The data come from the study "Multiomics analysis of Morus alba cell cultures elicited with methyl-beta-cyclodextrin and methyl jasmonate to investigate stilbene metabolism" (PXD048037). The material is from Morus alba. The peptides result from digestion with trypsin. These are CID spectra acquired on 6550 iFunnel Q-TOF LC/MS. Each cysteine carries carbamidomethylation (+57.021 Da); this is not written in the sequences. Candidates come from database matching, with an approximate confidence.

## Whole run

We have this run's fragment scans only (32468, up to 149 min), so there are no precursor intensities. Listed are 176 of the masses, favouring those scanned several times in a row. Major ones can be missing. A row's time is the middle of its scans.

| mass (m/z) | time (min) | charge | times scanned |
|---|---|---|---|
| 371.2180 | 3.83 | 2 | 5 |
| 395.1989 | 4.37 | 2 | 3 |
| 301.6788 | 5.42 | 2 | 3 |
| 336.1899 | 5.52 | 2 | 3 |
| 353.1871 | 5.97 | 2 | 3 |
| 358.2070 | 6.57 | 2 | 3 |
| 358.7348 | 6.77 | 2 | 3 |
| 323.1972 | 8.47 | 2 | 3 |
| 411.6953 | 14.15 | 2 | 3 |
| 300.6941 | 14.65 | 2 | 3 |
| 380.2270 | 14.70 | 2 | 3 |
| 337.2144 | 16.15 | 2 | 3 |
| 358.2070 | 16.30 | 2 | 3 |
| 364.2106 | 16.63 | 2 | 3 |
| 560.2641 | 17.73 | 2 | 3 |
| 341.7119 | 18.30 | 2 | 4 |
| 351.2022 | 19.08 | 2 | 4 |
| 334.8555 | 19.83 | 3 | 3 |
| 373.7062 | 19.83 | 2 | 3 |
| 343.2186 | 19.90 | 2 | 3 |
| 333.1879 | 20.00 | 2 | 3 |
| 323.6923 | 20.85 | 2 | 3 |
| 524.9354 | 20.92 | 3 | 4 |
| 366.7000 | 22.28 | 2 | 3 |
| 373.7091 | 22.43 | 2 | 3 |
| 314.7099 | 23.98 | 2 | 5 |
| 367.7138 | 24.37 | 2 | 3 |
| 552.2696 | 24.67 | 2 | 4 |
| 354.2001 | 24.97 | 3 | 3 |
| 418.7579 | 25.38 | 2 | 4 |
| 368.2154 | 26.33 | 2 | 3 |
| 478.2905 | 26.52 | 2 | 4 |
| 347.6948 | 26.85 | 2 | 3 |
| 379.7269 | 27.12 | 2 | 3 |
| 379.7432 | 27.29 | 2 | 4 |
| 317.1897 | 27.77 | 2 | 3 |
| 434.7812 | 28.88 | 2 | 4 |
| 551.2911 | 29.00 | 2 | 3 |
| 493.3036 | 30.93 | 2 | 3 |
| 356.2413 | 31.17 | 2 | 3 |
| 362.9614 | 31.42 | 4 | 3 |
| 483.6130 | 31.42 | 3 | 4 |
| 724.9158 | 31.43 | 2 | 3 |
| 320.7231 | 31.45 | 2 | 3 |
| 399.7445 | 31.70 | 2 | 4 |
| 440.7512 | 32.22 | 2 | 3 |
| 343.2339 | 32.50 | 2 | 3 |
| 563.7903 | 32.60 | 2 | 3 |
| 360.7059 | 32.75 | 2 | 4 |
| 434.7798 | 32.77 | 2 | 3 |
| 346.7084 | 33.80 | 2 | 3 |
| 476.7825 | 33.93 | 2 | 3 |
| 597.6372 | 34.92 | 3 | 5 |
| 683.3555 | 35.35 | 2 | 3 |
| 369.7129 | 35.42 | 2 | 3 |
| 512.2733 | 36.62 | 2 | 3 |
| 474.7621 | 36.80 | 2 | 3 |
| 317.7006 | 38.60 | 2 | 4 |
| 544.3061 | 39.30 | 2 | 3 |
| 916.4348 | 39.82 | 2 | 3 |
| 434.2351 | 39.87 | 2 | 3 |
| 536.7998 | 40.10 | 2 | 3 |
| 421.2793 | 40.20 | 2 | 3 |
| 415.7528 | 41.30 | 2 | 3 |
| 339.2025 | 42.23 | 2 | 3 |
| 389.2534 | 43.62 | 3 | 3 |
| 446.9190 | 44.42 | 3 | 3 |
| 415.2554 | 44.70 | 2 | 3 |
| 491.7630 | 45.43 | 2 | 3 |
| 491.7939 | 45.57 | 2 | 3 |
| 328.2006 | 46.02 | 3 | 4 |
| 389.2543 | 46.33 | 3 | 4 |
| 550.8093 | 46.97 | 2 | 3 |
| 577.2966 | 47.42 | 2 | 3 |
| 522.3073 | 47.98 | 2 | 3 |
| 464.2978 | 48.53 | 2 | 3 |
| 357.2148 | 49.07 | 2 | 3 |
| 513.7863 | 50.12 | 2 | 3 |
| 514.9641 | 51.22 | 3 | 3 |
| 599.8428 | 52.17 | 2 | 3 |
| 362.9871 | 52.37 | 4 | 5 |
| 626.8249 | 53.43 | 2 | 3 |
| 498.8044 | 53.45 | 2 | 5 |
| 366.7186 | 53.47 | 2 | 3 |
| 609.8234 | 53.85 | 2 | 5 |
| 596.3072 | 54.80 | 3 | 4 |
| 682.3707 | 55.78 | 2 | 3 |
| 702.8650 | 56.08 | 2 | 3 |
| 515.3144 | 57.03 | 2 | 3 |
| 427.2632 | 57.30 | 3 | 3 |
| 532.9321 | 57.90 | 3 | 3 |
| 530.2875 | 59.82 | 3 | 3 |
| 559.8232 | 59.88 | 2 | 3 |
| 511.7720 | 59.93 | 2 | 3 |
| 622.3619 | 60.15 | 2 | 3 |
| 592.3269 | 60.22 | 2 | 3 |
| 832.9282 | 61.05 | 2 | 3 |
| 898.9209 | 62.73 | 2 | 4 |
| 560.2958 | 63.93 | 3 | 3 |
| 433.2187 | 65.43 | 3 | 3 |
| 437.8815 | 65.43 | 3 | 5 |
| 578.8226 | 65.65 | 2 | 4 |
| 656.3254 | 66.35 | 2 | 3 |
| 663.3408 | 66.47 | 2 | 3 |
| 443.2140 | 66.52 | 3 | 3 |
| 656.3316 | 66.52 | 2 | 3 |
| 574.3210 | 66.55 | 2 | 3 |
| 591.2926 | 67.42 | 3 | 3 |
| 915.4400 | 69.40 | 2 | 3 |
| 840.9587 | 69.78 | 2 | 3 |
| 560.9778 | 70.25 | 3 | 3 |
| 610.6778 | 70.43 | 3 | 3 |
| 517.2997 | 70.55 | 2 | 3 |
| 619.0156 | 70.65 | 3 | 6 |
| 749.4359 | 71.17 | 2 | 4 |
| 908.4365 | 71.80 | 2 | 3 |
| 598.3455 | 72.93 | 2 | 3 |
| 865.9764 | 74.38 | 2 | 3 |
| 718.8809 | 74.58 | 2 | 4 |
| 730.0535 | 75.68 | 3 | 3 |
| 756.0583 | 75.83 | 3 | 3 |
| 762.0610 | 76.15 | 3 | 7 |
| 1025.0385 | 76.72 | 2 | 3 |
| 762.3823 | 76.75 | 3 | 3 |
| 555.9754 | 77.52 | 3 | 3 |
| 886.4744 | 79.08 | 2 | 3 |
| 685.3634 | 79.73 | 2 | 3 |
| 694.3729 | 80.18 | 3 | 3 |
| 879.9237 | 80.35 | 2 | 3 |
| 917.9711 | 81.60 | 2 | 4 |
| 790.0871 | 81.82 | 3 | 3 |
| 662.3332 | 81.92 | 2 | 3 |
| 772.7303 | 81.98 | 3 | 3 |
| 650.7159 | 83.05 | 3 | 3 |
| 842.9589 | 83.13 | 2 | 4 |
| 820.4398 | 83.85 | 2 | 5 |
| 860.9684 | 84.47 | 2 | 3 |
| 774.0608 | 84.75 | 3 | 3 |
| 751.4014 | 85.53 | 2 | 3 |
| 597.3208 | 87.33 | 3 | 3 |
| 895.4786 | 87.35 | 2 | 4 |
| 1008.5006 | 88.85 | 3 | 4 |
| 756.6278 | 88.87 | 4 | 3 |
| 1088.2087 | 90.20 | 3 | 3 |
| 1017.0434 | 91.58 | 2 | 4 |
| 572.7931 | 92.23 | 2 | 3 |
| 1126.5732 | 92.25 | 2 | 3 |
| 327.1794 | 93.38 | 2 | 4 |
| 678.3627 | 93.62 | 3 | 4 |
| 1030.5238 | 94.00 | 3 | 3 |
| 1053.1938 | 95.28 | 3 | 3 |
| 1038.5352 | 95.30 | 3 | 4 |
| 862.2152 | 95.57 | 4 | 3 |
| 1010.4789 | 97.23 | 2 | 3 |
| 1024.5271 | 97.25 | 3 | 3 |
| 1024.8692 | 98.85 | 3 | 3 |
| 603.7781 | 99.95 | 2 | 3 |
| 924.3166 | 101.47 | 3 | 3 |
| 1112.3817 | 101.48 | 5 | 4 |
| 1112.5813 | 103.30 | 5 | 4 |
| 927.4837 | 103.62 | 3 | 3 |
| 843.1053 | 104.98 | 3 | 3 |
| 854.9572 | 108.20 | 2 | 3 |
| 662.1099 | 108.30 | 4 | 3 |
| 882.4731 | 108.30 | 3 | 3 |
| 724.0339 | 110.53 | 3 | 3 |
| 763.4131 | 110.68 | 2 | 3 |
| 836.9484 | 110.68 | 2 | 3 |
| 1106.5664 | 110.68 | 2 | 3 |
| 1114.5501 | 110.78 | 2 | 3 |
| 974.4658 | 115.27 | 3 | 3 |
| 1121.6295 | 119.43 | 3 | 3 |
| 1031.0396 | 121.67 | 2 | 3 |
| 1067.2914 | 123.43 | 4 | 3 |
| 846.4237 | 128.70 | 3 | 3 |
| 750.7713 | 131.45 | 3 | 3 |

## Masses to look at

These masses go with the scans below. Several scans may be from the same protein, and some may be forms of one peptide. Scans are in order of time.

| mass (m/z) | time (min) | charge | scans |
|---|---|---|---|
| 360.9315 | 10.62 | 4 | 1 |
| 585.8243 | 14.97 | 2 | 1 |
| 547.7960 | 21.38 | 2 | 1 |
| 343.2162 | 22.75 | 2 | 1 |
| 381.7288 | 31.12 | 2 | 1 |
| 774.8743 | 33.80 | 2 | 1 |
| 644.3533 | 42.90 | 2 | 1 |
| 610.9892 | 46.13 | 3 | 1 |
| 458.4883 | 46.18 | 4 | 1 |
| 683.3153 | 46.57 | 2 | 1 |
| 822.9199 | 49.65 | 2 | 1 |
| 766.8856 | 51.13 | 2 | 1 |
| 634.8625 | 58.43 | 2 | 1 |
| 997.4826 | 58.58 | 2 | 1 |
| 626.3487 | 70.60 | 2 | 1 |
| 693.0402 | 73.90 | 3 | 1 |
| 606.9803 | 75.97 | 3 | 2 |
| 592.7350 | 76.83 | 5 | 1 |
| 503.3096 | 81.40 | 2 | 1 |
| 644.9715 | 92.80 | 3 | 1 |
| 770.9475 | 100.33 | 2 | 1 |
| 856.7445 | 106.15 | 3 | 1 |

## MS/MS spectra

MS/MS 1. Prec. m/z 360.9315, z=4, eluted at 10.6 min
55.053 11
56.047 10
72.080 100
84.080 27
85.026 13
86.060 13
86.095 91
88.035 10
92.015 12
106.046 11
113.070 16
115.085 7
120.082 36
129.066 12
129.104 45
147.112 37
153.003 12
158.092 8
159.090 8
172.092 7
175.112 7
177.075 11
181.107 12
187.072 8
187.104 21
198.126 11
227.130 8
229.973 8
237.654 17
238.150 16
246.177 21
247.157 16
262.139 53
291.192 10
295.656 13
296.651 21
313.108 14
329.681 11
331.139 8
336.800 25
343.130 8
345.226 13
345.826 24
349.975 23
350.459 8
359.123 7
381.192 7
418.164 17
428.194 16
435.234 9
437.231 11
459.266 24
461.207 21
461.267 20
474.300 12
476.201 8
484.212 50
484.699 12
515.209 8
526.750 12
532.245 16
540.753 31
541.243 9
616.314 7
Top hit: VKDEHGDGELVDK
Certainty: probable, 85%
Other candidates: none of these, unlikely, 15%
Ion assignments:
  147.112 y_1 +K
  262.139 y_2 +D
  181.107 y_3^2+ +V
  474.300 y_4 +L
  237.654 y_4^2+
  484.212 b_9^2+
  540.753 b_10^2+ +L
  129.104 y_1-18
  541.243 y_10-17^2+
  532.245 b_10-17^2+
  359.123 internal GDGE
  72.080 imm V
  84.080 imm K-17
  86.095 imm L/I

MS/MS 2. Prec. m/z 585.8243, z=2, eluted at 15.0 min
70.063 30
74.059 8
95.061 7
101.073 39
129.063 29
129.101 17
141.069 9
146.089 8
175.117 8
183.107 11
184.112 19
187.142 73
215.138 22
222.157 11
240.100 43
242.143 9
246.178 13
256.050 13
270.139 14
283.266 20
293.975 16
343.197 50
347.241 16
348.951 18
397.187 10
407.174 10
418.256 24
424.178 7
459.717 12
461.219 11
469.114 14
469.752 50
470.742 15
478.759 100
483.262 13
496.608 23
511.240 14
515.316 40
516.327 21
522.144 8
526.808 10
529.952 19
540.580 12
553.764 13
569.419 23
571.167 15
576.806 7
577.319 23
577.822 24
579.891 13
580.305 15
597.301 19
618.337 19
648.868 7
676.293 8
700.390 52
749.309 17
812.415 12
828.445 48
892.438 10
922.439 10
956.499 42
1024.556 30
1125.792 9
Top hit: none found

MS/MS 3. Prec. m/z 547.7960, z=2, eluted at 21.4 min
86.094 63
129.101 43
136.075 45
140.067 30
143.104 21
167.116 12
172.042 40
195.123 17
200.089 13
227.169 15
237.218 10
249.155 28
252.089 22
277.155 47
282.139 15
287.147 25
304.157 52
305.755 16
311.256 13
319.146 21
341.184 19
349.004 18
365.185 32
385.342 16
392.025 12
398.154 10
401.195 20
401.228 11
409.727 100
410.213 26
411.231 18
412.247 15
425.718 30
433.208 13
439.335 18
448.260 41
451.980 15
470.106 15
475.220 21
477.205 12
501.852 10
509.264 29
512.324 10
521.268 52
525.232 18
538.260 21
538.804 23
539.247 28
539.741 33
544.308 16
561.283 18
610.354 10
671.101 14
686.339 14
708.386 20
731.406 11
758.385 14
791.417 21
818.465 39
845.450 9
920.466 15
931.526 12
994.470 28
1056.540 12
Top hit: YLSGLKEER
Certainty: confident, 98%
Ion assignments:
  304.157 y_2 +ER
  433.208 y_3 +E
  731.406 y_6 +GLK
  409.727 y_7^2+ +S
  931.526 y_8 +L
  277.155 b_2 +YL
  791.417 b_7
  920.466 b_8 +E
  249.155 a_2
  86.094 imm L/I
  136.075 imm Y

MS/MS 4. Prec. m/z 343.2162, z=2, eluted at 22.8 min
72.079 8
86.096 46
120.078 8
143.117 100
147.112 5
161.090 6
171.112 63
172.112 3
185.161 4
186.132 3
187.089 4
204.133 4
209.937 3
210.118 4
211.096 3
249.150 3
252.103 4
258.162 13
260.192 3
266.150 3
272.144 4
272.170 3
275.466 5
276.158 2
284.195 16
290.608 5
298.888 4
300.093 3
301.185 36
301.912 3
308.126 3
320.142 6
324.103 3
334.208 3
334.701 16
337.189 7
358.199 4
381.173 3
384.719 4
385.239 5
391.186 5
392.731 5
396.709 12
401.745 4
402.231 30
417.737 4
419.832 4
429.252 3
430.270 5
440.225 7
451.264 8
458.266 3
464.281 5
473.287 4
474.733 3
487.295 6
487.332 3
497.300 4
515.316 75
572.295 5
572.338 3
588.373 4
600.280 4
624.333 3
Top hit: GLITPGK
Certainty: probable, 90%
Ion assignments:
  147.112 y_1 +K
  204.133 y_2 +G
  301.185 y_3 +P
  402.231 y_4 +T
  515.316 y_5 +I
  258.162 y_5^2+
  171.112 b_2 +GL
  284.195 b_3 +I
  385.239 b_4 +T
  497.300 y_5-18
  464.281 b_5-18
  143.117 a_2
  334.208 prec-18^2+
  334.701 prec-17^2+
  86.096 imm L/I

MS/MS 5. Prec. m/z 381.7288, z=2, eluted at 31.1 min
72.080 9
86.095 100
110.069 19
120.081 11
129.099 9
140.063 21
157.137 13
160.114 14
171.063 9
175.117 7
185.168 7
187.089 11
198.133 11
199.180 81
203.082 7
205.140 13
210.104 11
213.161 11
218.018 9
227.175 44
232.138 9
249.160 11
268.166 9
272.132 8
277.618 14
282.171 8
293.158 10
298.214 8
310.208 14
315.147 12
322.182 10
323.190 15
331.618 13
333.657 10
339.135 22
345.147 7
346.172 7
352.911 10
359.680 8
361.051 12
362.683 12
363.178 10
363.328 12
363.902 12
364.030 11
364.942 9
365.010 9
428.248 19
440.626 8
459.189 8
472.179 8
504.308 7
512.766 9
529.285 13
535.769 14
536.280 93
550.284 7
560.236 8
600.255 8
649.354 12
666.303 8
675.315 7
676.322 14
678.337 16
Top hit: LIAGFNK
Certainty: likely, 70%
Other candidates: none of these, unlikely, 30%
Ion assignments:
  536.280 y_5
  649.354 y_6 +I
  227.175 b_2 +LI
  298.214 b_3 +A
  199.180 a_2
  86.095 imm L/I
  120.081 imm F

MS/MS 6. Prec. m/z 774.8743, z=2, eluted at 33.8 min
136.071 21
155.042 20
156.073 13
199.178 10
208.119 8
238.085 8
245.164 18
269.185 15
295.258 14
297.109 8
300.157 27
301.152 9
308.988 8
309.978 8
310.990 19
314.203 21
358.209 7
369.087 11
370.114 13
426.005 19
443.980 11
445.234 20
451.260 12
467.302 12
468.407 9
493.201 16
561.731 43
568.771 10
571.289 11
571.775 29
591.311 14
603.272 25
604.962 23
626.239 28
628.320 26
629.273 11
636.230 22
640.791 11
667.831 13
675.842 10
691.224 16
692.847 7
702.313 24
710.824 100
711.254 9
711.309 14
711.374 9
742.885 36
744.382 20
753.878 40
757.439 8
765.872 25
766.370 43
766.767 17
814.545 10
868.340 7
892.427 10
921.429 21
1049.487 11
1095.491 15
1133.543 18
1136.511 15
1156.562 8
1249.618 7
Top hit: EGIISQM[Oxidation]VETSPNK
Certainty: probable, 90%
Ion assignments:
  358.209 y_3 +PNK
  445.234 y_4 +S
  921.429 y_8
  1049.487 y_9 +Q
  1136.511 y_10 +S
  568.771 y_10^2+
  1249.618 y_11 +I
  300.157 b_3 +EGI
  628.320 b_6 +ISQ
  765.872 prec-18^2+
  766.370 prec-17^2+

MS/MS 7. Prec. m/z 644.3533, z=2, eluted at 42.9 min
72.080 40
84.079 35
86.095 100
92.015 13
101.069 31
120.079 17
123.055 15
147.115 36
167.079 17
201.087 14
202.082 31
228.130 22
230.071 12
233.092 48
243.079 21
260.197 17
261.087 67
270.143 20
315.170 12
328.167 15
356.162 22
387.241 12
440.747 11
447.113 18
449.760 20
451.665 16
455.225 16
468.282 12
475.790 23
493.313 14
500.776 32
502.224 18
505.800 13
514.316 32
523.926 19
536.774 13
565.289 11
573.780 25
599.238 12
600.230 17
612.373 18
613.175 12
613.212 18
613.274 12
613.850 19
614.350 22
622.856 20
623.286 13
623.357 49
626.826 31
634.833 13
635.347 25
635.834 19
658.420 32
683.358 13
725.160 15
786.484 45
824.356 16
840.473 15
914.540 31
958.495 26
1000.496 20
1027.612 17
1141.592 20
Top hit: no confident match

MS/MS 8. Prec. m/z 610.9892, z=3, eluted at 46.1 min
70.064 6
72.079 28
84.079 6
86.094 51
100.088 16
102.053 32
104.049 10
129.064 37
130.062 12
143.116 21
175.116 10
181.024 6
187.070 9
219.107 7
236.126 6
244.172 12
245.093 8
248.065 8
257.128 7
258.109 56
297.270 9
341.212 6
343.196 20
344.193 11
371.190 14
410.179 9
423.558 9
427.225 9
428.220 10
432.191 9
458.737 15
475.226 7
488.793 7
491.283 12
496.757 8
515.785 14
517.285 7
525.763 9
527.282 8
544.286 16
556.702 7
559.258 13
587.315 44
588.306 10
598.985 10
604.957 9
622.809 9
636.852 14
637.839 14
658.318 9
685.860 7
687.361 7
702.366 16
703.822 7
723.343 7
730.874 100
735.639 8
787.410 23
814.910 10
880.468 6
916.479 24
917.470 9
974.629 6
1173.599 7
Top hit: AGEIGMVSGIPQEHLHR
Certainty: probable, 90%
Ion assignments:
  175.116 y_1 +R
  916.479 y_7
  458.737 y_7^2+
  1173.599 y_10 +SGI
  587.315 y_10^2+
  636.852 y_11^2+ +V
  702.366 y_12^2+ +M
  730.874 y_13^2+ +G
  787.410 y_14^2+ +I
  129.064 b_2 +AG
  258.109 b_3 +E
  371.190 b_4 +I
  428.220 b_5 +G
  559.258 b_6 +M
  658.318 b_7 +V
  343.196 a_4
  187.070 internal GE
  70.064 imm P
  72.079 imm V
  86.094 imm L/I

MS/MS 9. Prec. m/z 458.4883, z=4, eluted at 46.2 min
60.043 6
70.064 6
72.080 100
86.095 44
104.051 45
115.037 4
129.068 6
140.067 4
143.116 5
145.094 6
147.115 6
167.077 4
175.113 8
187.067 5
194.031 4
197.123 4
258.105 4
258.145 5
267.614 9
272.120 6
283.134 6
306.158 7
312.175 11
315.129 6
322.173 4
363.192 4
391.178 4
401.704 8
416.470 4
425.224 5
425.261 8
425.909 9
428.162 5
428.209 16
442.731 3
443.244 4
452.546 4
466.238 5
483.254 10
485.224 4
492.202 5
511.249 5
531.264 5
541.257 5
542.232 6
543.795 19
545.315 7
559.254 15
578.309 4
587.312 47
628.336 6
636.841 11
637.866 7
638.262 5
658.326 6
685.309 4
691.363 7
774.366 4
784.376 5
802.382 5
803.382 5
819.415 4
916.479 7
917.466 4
Same neutral mass as scan 8, at another charge and at about the same time. Shared peaks include that scan's b_3, b_5, b_6, b_7, y_7, y_10^2+ and y_11^2+.
Top hit: AGEIGMVSGIPQEHLHR
Certainty: confident, 99%
Ion assignments:
  312.175 y_2 +HR
  425.261 y_3 +L
  691.363 y_5 +EH
  819.415 y_6 +Q
  916.479 y_7 +P
  306.158 y_7^3+
  543.795 y_9^2+ +GI
  587.312 y_10^2+ +S
  636.841 y_11^2+ +V
  258.105 b_3 +AGE
  428.209 b_5 +IG
  559.254 b_6 +M
  658.326 b_7 +V
  802.382 b_9 +SG
  401.704 y_6-17^2+
  578.309 y_10-18^2+
  628.336 y_11-17^2+
  784.376 b_9-18
  258.145 internal SGI
  60.043 imm S
  70.064 imm P
  72.080 imm V
  86.095 imm L/I
  104.051 imm M
  803.382 b_9 13C

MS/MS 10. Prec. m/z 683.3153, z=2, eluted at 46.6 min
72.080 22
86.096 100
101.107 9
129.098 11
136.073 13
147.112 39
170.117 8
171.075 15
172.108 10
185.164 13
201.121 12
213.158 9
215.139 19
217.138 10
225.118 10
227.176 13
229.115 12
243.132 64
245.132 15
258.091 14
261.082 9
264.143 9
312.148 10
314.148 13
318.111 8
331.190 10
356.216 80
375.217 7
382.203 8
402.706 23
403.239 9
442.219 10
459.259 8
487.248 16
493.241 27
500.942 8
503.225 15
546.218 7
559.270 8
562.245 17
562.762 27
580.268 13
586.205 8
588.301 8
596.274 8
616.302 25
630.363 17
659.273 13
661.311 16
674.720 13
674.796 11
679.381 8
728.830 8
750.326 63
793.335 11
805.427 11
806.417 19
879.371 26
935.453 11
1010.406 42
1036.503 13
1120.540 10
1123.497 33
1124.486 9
Top hit: LEIMEPCCSVK
Certainty: confident, 99%
Ion assignments:
  147.112 y_1 +K
  493.241 y_4 +CSV
  750.326 y_6 +PC
  879.371 y_7 +E
  1010.406 y_8 +M
  1123.497 y_9 +I
  562.245 y_9^2+
  243.132 b_2 +LE
  356.216 b_3 +I
  616.302 b_5 +ME
  215.139 a_2
  588.301 a_5
  674.796 prec-17^2+
  245.132 internal IM
  258.091 internal PC
  72.080 imm V
  86.096 imm L/I
  101.107 imm K

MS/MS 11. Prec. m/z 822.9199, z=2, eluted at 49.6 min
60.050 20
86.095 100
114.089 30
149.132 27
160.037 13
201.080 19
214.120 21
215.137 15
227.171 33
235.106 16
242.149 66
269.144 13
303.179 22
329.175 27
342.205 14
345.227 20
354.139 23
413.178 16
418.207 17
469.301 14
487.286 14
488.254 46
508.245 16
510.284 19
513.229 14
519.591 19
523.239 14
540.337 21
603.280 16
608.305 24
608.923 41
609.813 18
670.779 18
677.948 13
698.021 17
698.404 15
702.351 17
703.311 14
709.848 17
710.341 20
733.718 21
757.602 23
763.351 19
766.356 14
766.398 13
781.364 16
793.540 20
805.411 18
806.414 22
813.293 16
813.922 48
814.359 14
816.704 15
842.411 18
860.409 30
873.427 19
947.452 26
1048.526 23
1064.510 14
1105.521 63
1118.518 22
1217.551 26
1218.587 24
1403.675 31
Top hit: IQSVSQEAYEIYSK
Certainty: probable, 90%
Ion assignments:
  510.284 y_4
  873.427 y_7 +AYE
  1217.551 y_10 +SQE
  1403.675 y_12 +SV
  702.351 y_12^2+
  766.356 y_13^2+ +Q
  242.149 b_2 +IQ
  329.175 b_3 +S
  1118.518 b_10-17
  86.095 imm L/I

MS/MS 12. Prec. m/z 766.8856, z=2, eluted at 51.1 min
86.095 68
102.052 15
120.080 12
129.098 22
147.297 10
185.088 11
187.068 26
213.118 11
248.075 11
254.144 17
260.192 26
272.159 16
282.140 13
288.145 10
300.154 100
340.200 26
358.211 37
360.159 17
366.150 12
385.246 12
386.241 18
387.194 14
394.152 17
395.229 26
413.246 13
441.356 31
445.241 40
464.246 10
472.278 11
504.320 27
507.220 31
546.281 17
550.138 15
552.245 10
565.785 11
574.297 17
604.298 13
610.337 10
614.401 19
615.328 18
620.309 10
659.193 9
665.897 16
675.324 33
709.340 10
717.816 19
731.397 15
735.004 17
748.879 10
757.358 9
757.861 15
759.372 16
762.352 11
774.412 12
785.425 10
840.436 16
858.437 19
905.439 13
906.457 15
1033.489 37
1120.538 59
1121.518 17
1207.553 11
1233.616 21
Relative to scan 6, this peptide measures about 15.98 Da lighter. The peaks in common include scan 6's b_3, y_3 and y_4. Shifted by that mass: scan 6's y_8 to 905.439, y_9 to 1033.489, y_10 to 1120.538, y_11 to 1233.616.
Top hit: EGIISQMVETSPNK
Certainty: confident, 99%
Ion assignments:
  358.211 y_3 +PNK
  445.241 y_4 +S
  546.281 y_5 +T
  675.324 y_6 +E
  774.412 y_7 +V
  905.439 y_8 +M
  1033.489 y_9 +Q
  1120.538 y_10 +S
  1233.616 y_11 +I
  187.068 b_2 +EG
  300.154 b_3 +I
  413.246 b_4 +I
  759.372 b_7 +SQM
  858.437 b_8 +V
  340.200 y_3-18
  757.358 y_7-17
  552.245 y_10-17^2+
  282.140 b_3-18
  395.229 b_4-18
  840.436 b_8-18
  272.159 a_3
  385.246 a_4
  360.159 internal MVE
  86.095 imm L/I

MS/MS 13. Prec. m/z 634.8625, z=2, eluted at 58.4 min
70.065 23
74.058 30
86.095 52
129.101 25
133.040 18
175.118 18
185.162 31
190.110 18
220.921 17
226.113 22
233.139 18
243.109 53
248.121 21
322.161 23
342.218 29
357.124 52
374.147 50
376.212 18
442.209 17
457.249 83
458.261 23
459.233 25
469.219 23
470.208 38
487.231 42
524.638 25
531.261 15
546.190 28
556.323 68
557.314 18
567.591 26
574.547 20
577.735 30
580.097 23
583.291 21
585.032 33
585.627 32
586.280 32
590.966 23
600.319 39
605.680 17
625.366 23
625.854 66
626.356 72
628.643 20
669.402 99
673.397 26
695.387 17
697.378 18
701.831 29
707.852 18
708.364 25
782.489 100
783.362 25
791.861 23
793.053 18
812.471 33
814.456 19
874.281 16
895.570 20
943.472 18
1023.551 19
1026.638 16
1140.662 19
Top hit: QGGMILIVPQGR
Certainty: confident, 99%
Ion assignments:
  175.118 y_1 +R
  457.249 y_4 +PQG
  556.323 y_5 +V
  669.402 y_6 +I
  782.489 y_7 +L
  895.570 y_8 +I
  1140.662 y_11 +GGM
  243.109 b_3 +QGG
  374.147 b_4 +M
  487.231 b_5 +I
  600.319 b_6 +L
  812.471 b_8 +IV
  357.124 b_4-17
  469.219 b_5-18
  470.208 b_5-17
  583.291 b_6-17
  695.387 b_7-18
  625.854 prec-18^2+
  626.356 prec-17^2+
  70.065 imm P
  86.095 imm L/I

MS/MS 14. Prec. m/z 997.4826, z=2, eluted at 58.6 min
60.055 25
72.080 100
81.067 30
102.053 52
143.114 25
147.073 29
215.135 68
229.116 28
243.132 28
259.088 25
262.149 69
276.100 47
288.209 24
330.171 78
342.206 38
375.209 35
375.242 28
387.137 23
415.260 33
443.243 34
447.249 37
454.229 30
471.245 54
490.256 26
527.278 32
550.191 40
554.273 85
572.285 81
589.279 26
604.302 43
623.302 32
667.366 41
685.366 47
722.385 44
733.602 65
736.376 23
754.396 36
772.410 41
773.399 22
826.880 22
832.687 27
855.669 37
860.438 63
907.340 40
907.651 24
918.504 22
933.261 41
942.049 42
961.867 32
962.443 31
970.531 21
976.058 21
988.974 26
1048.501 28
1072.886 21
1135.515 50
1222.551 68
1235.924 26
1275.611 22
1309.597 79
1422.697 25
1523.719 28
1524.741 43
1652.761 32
Top hit: EIVETLSSSTDDLNDISR
Certainty: confident, 99%
Ion assignments:
  262.149 y_2 +SR
  375.242 y_3 +I
  490.256 y_4 +D
  604.302 y_5 +N
  1048.501 y_9
  1135.515 y_10 +S
  1222.551 y_11 +S
  1309.597 y_12 +S
  1422.697 y_13 +L
  1523.719 y_14 +T
  1652.761 y_15 +E
  826.880 y_15^2+
  243.132 b_2 +EI
  342.206 b_3 +V
  471.245 b_4 +E
  572.285 b_5 +T
  685.366 b_6 +L
  772.410 b_7 +S
  554.273 b_5-18
  667.366 b_6-18
  754.396 b_7-18
  215.135 a_2
  988.974 prec-17^2+
  229.116 internal VE
  72.080 imm V

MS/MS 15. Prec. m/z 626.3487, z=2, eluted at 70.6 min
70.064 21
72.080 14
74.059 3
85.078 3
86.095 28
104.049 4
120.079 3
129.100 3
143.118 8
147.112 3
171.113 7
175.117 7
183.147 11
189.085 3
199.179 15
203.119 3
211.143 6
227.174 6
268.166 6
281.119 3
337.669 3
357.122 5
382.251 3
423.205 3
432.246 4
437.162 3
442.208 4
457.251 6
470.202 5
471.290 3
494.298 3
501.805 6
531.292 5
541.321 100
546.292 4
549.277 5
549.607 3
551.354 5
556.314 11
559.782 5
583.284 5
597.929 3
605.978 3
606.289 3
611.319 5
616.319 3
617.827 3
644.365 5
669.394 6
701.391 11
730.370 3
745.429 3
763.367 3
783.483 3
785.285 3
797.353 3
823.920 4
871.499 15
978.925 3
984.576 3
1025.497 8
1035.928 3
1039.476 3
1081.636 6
Compared with scan 13, this peptide measures about 17.03 Da lighter. Shared peaks include that scan's y_1, y_4, y_5 and y_6. Shifted by that mass: scan 13's b_4 to 357.122, b_5 to 470.202, b_6 to 583.284.
Top hit: [Gln->pyro-Glu]-QGGMILIVPQGR
Certainty: confident, 99%
Ion assignments:
  175.117 y_1 +R
  457.251 y_4 +PQG
  556.314 y_5 +V
  669.394 y_6 +I
  357.122 b_4
  470.202 b_5 +I
  583.284 b_6 +L
  442.208 a_5
  617.827 prec-17^2+
  70.064 imm P
  72.080 imm V
  86.095 imm L/I
  104.049 imm M

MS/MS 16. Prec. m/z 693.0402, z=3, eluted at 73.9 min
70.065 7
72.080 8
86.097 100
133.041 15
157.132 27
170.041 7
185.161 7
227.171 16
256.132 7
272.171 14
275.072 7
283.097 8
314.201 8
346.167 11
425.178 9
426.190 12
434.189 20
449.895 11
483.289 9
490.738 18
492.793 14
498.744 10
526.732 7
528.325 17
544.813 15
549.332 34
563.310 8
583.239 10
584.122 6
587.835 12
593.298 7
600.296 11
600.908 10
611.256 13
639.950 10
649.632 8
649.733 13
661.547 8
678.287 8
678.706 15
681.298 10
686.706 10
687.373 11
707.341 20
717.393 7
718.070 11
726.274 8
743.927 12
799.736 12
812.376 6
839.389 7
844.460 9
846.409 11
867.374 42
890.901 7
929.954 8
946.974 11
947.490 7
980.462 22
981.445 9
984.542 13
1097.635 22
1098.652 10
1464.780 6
Top hit: ALDFRPK[Carbamyl]LIICGGSAYPR
Certainty: unlikely, 35%
Other candidates: none of these, likely, 65%
Ion assignments:
  272.171 y_2 +PR
  593.298 y_5 +SAY
  707.341 y_7 +GG
  867.374 y_8 +C
  434.189 y_8^2+
  980.462 y_9 +I
  490.738 y_9^2+
  492.793 b_8^2+
  1097.635 b_9 +I
  549.332 b_9^2+
  157.132 a_2
  687.373 prec-17^3+
  70.065 imm P
  86.097 imm L/I
  133.041 imm C(cam)

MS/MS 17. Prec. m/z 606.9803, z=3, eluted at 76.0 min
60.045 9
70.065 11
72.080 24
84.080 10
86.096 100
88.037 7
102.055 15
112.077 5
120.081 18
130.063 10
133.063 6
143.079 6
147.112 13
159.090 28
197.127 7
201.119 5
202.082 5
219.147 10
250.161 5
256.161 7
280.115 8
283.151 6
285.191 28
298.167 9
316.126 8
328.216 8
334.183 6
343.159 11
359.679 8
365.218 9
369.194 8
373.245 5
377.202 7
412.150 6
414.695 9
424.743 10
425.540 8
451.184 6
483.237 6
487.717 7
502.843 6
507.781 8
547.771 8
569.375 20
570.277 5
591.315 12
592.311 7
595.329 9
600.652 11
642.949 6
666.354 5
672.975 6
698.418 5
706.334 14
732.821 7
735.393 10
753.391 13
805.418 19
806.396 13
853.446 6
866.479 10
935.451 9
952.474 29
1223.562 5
Top hit: RNPNLASLFVDPEFAK as its M+1 isotope
Certainty: likely, 75%
Other candidates: none of these, unlikely, 25%
Ion assignments:
  147.112 y_1 +K
  365.218 y_3 +FA
  591.315 y_5 +PE
  706.334 y_6 +D
  952.474 y_8 +FV
  595.329 b_5
  298.167 b_5^2+
  753.391 b_7 +AS
  377.202 b_7^2+
  866.479 b_8 +L
  201.119 y_2-17
  935.451 y_8-17
  735.393 b_7-18
  424.743 b_8-18^2+
  600.652 prec-18^3+
  60.045 imm S
  70.065 imm P
  72.080 imm V
  84.080 imm K-17
  86.096 imm L/I
  88.037 imm D
  102.055 imm E
  120.081 imm F

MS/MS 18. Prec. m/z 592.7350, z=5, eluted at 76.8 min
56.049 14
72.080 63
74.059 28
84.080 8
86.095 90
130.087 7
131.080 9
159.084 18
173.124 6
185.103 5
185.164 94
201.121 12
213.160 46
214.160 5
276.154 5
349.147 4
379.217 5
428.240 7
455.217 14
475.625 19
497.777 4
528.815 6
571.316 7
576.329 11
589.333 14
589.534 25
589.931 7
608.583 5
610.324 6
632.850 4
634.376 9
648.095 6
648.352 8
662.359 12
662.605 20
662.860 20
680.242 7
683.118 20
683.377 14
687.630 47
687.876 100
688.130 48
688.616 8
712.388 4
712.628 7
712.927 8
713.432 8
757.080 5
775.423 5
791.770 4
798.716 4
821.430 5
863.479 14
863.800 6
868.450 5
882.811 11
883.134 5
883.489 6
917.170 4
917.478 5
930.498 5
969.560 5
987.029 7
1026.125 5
Top hit: LVTGGTENHLVLWDLRPLGLTGNKVEK
Certainty: probable, 90%
Ion assignments:
  74.059 y_1^2+ +K
  276.154 y_2 +E
  775.423 y_7
  712.927 y_13^2+
  475.625 y_13^3+
  863.479 y_15^2+ +WD
  969.560 y_17^2+ +VL
  1026.125 y_18^2+ +L
  863.800 y_23^3+
  882.811 y_24^3+ +G
  213.160 b_2 +LV
  428.240 b_5 +TGG
  455.217 b_9^2+
  130.087 y_1-17
  379.217 y_7-18^2+
  185.164 a_2
  589.333 prec-17^5+
  201.121 internal VT
  72.080 imm V
  84.080 imm K-17
  86.095 imm L/I
  589.534 prec-17^5+ 13C
  713.432 y_13^2+ 13C

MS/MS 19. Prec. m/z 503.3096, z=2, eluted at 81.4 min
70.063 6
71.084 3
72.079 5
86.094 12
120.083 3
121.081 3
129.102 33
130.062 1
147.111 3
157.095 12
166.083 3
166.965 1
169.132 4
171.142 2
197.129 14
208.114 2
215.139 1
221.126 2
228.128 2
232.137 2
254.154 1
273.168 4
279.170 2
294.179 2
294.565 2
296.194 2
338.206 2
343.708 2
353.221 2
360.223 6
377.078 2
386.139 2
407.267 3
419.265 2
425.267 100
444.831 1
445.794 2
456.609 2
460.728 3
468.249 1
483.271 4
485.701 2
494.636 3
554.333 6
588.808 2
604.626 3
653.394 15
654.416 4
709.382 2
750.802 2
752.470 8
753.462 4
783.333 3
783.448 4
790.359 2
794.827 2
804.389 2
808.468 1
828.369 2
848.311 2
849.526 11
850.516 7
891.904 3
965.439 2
Top hit: GVPVVFLFK
Certainty: confident, 99%
Ion assignments:
  147.111 y_1 +K
  294.179 y_2 +F
  407.267 y_3 +L
  554.333 y_4 +F
  653.394 y_5 +V
  752.470 y_6 +V
  849.526 y_7 +P
  425.267 y_7^2+
  157.095 b_2 +GV
  254.154 b_3 +P
  353.221 b_4 +V
  129.102 a_2
  169.132 internal VP-28
  197.129 internal VP
  296.194 internal VPV
  70.063 imm P
  72.079 imm V
  86.094 imm L/I
  120.083 imm F

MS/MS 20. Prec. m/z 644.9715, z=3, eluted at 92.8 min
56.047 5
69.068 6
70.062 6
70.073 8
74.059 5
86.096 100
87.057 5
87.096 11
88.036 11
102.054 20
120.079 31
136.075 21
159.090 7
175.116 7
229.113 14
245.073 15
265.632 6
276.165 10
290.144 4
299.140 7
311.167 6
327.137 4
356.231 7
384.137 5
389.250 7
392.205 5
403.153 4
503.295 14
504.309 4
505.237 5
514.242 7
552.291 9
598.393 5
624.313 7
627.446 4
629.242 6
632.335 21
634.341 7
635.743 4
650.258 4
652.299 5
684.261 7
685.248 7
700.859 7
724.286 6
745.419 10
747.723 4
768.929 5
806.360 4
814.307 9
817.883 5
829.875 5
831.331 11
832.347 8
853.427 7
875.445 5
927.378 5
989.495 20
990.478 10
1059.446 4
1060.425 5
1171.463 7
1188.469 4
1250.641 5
Top hit: YYGGNEFIDEIENLTR
Certainty: confident, 99%
Ion assignments:
  175.116 y_1 +R
  276.165 y_2 +T
  389.250 y_3 +L
  503.295 y_4 +N
  632.335 y_5 +E
  745.419 y_6 +I
  989.495 y_8 +DE
  327.137 b_2 +YY
  684.261 b_6
  831.331 b_7 +F
  1059.446 b_9 +ID
  1188.469 b_10 +E
  814.307 b_7-17
  927.378 b_8-17
  1171.463 b_10-17
  299.140 a_2
  74.059 imm T
  86.096 imm L/I
  102.054 imm E
  120.079 imm F
  136.075 imm Y

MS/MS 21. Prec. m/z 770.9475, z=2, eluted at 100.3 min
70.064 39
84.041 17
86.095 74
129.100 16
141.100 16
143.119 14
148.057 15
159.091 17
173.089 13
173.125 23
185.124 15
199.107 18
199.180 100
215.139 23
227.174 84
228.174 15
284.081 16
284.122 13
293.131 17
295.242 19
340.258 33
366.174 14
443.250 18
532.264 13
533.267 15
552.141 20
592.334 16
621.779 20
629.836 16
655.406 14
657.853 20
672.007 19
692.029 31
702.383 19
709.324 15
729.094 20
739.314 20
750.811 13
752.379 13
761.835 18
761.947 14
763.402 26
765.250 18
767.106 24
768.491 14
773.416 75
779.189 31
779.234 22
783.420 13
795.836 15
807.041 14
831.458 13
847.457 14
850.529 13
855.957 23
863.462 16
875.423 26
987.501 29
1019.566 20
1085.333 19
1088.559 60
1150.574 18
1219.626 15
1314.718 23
Top hit: LILLTDVAGILEDR
Certainty: confident, 99%
Ion assignments:
  532.264 y_4
  702.383 y_6 +GI
  773.416 y_7 +A
  987.501 y_9 +DV
  1088.559 y_10 +T
  1314.718 y_12 +LL
  657.853 y_12^2+
  227.174 b_2 +LI
  340.258 b_3 +L
  768.491 b_7
  199.180 a_2
  761.947 prec-18^2+
  443.250 internal LLTD
  86.095 imm L/I

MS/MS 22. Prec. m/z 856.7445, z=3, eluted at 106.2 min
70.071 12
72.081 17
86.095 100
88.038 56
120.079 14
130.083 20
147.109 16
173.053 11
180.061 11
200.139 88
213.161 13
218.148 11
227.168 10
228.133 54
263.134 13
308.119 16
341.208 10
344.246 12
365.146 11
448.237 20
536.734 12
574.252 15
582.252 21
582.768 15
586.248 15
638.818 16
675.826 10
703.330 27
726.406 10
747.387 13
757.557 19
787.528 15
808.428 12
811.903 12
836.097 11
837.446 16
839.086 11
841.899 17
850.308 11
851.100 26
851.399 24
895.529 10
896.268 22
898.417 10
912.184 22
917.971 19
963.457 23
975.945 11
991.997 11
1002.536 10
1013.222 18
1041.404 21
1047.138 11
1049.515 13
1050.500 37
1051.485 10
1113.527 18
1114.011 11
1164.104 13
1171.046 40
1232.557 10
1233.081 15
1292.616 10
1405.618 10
Top hit: NLDQDIVDEVIEISSEEAVETAK with a sodium ion in place of a proton (+21.982 Da); the site is not settled
Certainty: probable, 90%
Ion assignments:
  218.148 y_2 +AK
  448.237 y_4 +ET
  747.387 y_7 +EAV
  963.457 y_9 +SE
  1050.500 y_10 +S
  1292.616 y_12 +EI
  991.997 y_18^2+
  1049.515 y_19^2+ +D
  1113.527 y_20^2+ +Q
  1171.046 y_21^2+ +D
  228.133 b_2 +NL
  586.248 b_5 +DQD
  1405.618 b_12
  200.139 a_2
  72.081 imm V
  86.095 imm L/I
  88.038 imm D

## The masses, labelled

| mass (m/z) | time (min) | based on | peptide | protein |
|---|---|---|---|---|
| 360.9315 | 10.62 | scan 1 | VKDEHGDGELVDK | 6-phosphogluconate dehydrogenase, decarboxylating (W9S0V2) |
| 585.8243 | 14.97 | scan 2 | unlabelled | - |
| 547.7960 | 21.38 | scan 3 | YLSGLKEER | 6-phosphogluconate dehydrogenase, decarboxylating (W9S0V2) |
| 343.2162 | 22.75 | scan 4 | GLITPGK | Cysteine synthase (W9RQQ6) |
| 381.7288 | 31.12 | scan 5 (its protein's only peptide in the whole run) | LIAGFNK (uncertain) | HTH La-type RNA-binding domain-containing protein (W9SCU2), if the peptide is right (rests on one peptide) |
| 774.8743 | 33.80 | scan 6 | EGIISQM[Oxidation]VETSPNK | DUF642 domain-containing protein (W9S6P4) |
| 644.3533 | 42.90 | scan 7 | unlabelled | - |
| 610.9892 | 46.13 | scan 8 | AGEIGMVSGIPQEHLHR | NADH dehydrogenase [ubiquinone] iron-sulfur protein 4, mitochondrial (W9RS61) |
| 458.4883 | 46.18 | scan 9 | AGEIGMVSGIPQEHLHR | NADH dehydrogenase [ubiquinone] iron-sulfur protein 4, mitochondrial (W9RS61) |
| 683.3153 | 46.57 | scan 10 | LEIMEPCCSVK | Cysteine synthase (W9RQQ6) |
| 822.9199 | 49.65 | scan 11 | IQSVSQEAYEIYSK | Protein FATTY ACID EXPORT 3 (W9QS60) |
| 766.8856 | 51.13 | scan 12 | EGIISQMVETSPNK | DUF642 domain-containing protein (W9S6P4) |
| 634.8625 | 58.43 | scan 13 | QGGMILIVPQGR | DUF642 domain-containing protein (W9S6P4) |
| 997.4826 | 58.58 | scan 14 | EIVETLSSSTDDLNDISR | Protein FATTY ACID EXPORT 3 (W9QS60) |
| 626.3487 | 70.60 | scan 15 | [Gln->pyro-Glu]-QGGMILIVPQGR | DUF642 domain-containing protein (W9S6P4) |
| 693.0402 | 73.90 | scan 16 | ALDFRPK[Carbamyl]LIICGGSAYPR (only a guess) | Serine hydroxymethyltransferase (W9RUJ2), if the peptide is right |
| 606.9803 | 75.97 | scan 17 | RNPNLASLFVDPEFAK as its M+1 isotope (uncertain) | 6-phosphogluconate dehydrogenase, decarboxylating (W9S0V2), if the peptide is right |
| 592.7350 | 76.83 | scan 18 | LVTGGTENHLVLWDLRPLGLTGNKVEK | Serine hydroxymethyltransferase (W9RUJ2) |
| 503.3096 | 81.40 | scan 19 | GVPVVFLFK | Thioredoxin M3 (W9RYA9) |
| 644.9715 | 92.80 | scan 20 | YYGGNEFIDEIENLTR | Serine hydroxymethyltransferase (W9RUJ2) |
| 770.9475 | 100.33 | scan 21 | LILLTDVAGILEDR | acetylglutamate kinase (W9QZE4) |
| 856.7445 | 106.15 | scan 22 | NLDQDIVDEVIEISSEEAVETAK + a sodium ion in place of a proton (+21.982 Da) (site open) | Cysteine synthase (W9RQQ6) |

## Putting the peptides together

- Scans 1 and 3: 2 peptides of 6-phosphogluconate dehydrogenase, decarboxylating (L484_012090, W9S0V2, Morus notabilis). These scans cover residues 247-259 and 295-303 of its 495 residues. Scan 17 may belong here too.
- Scans 4, 10 and 22: 3 peptides of Cysteine synthase (L484_020384, W9RQQ6, Morus notabilis). These scans cover residues 112-122, 137-143 and 310-332 of its 414 residues.
- Scans 6, 12, 13 and 15: 2 peptides of DUF642 domain-containing protein (L484_021680, W9S6P4, Morus notabilis). These scans cover residues 58-69 and 249-262 of its 443 residues.
- Scans 11 and 14: 2 peptides of Protein FATTY ACID EXPORT 3 (L484_012021, W9QS60, Morus notabilis). These scans cover residues 122-135 and 186-203 of its 327 residues.
- Scans 18 and 20: 2 peptides of Serine hydroxymethyltransferase (L484_026837, W9RUJ2, Morus notabilis). These scans cover residues 68-83 and 336-362 of its 471 residues. Scan 16 may belong here too.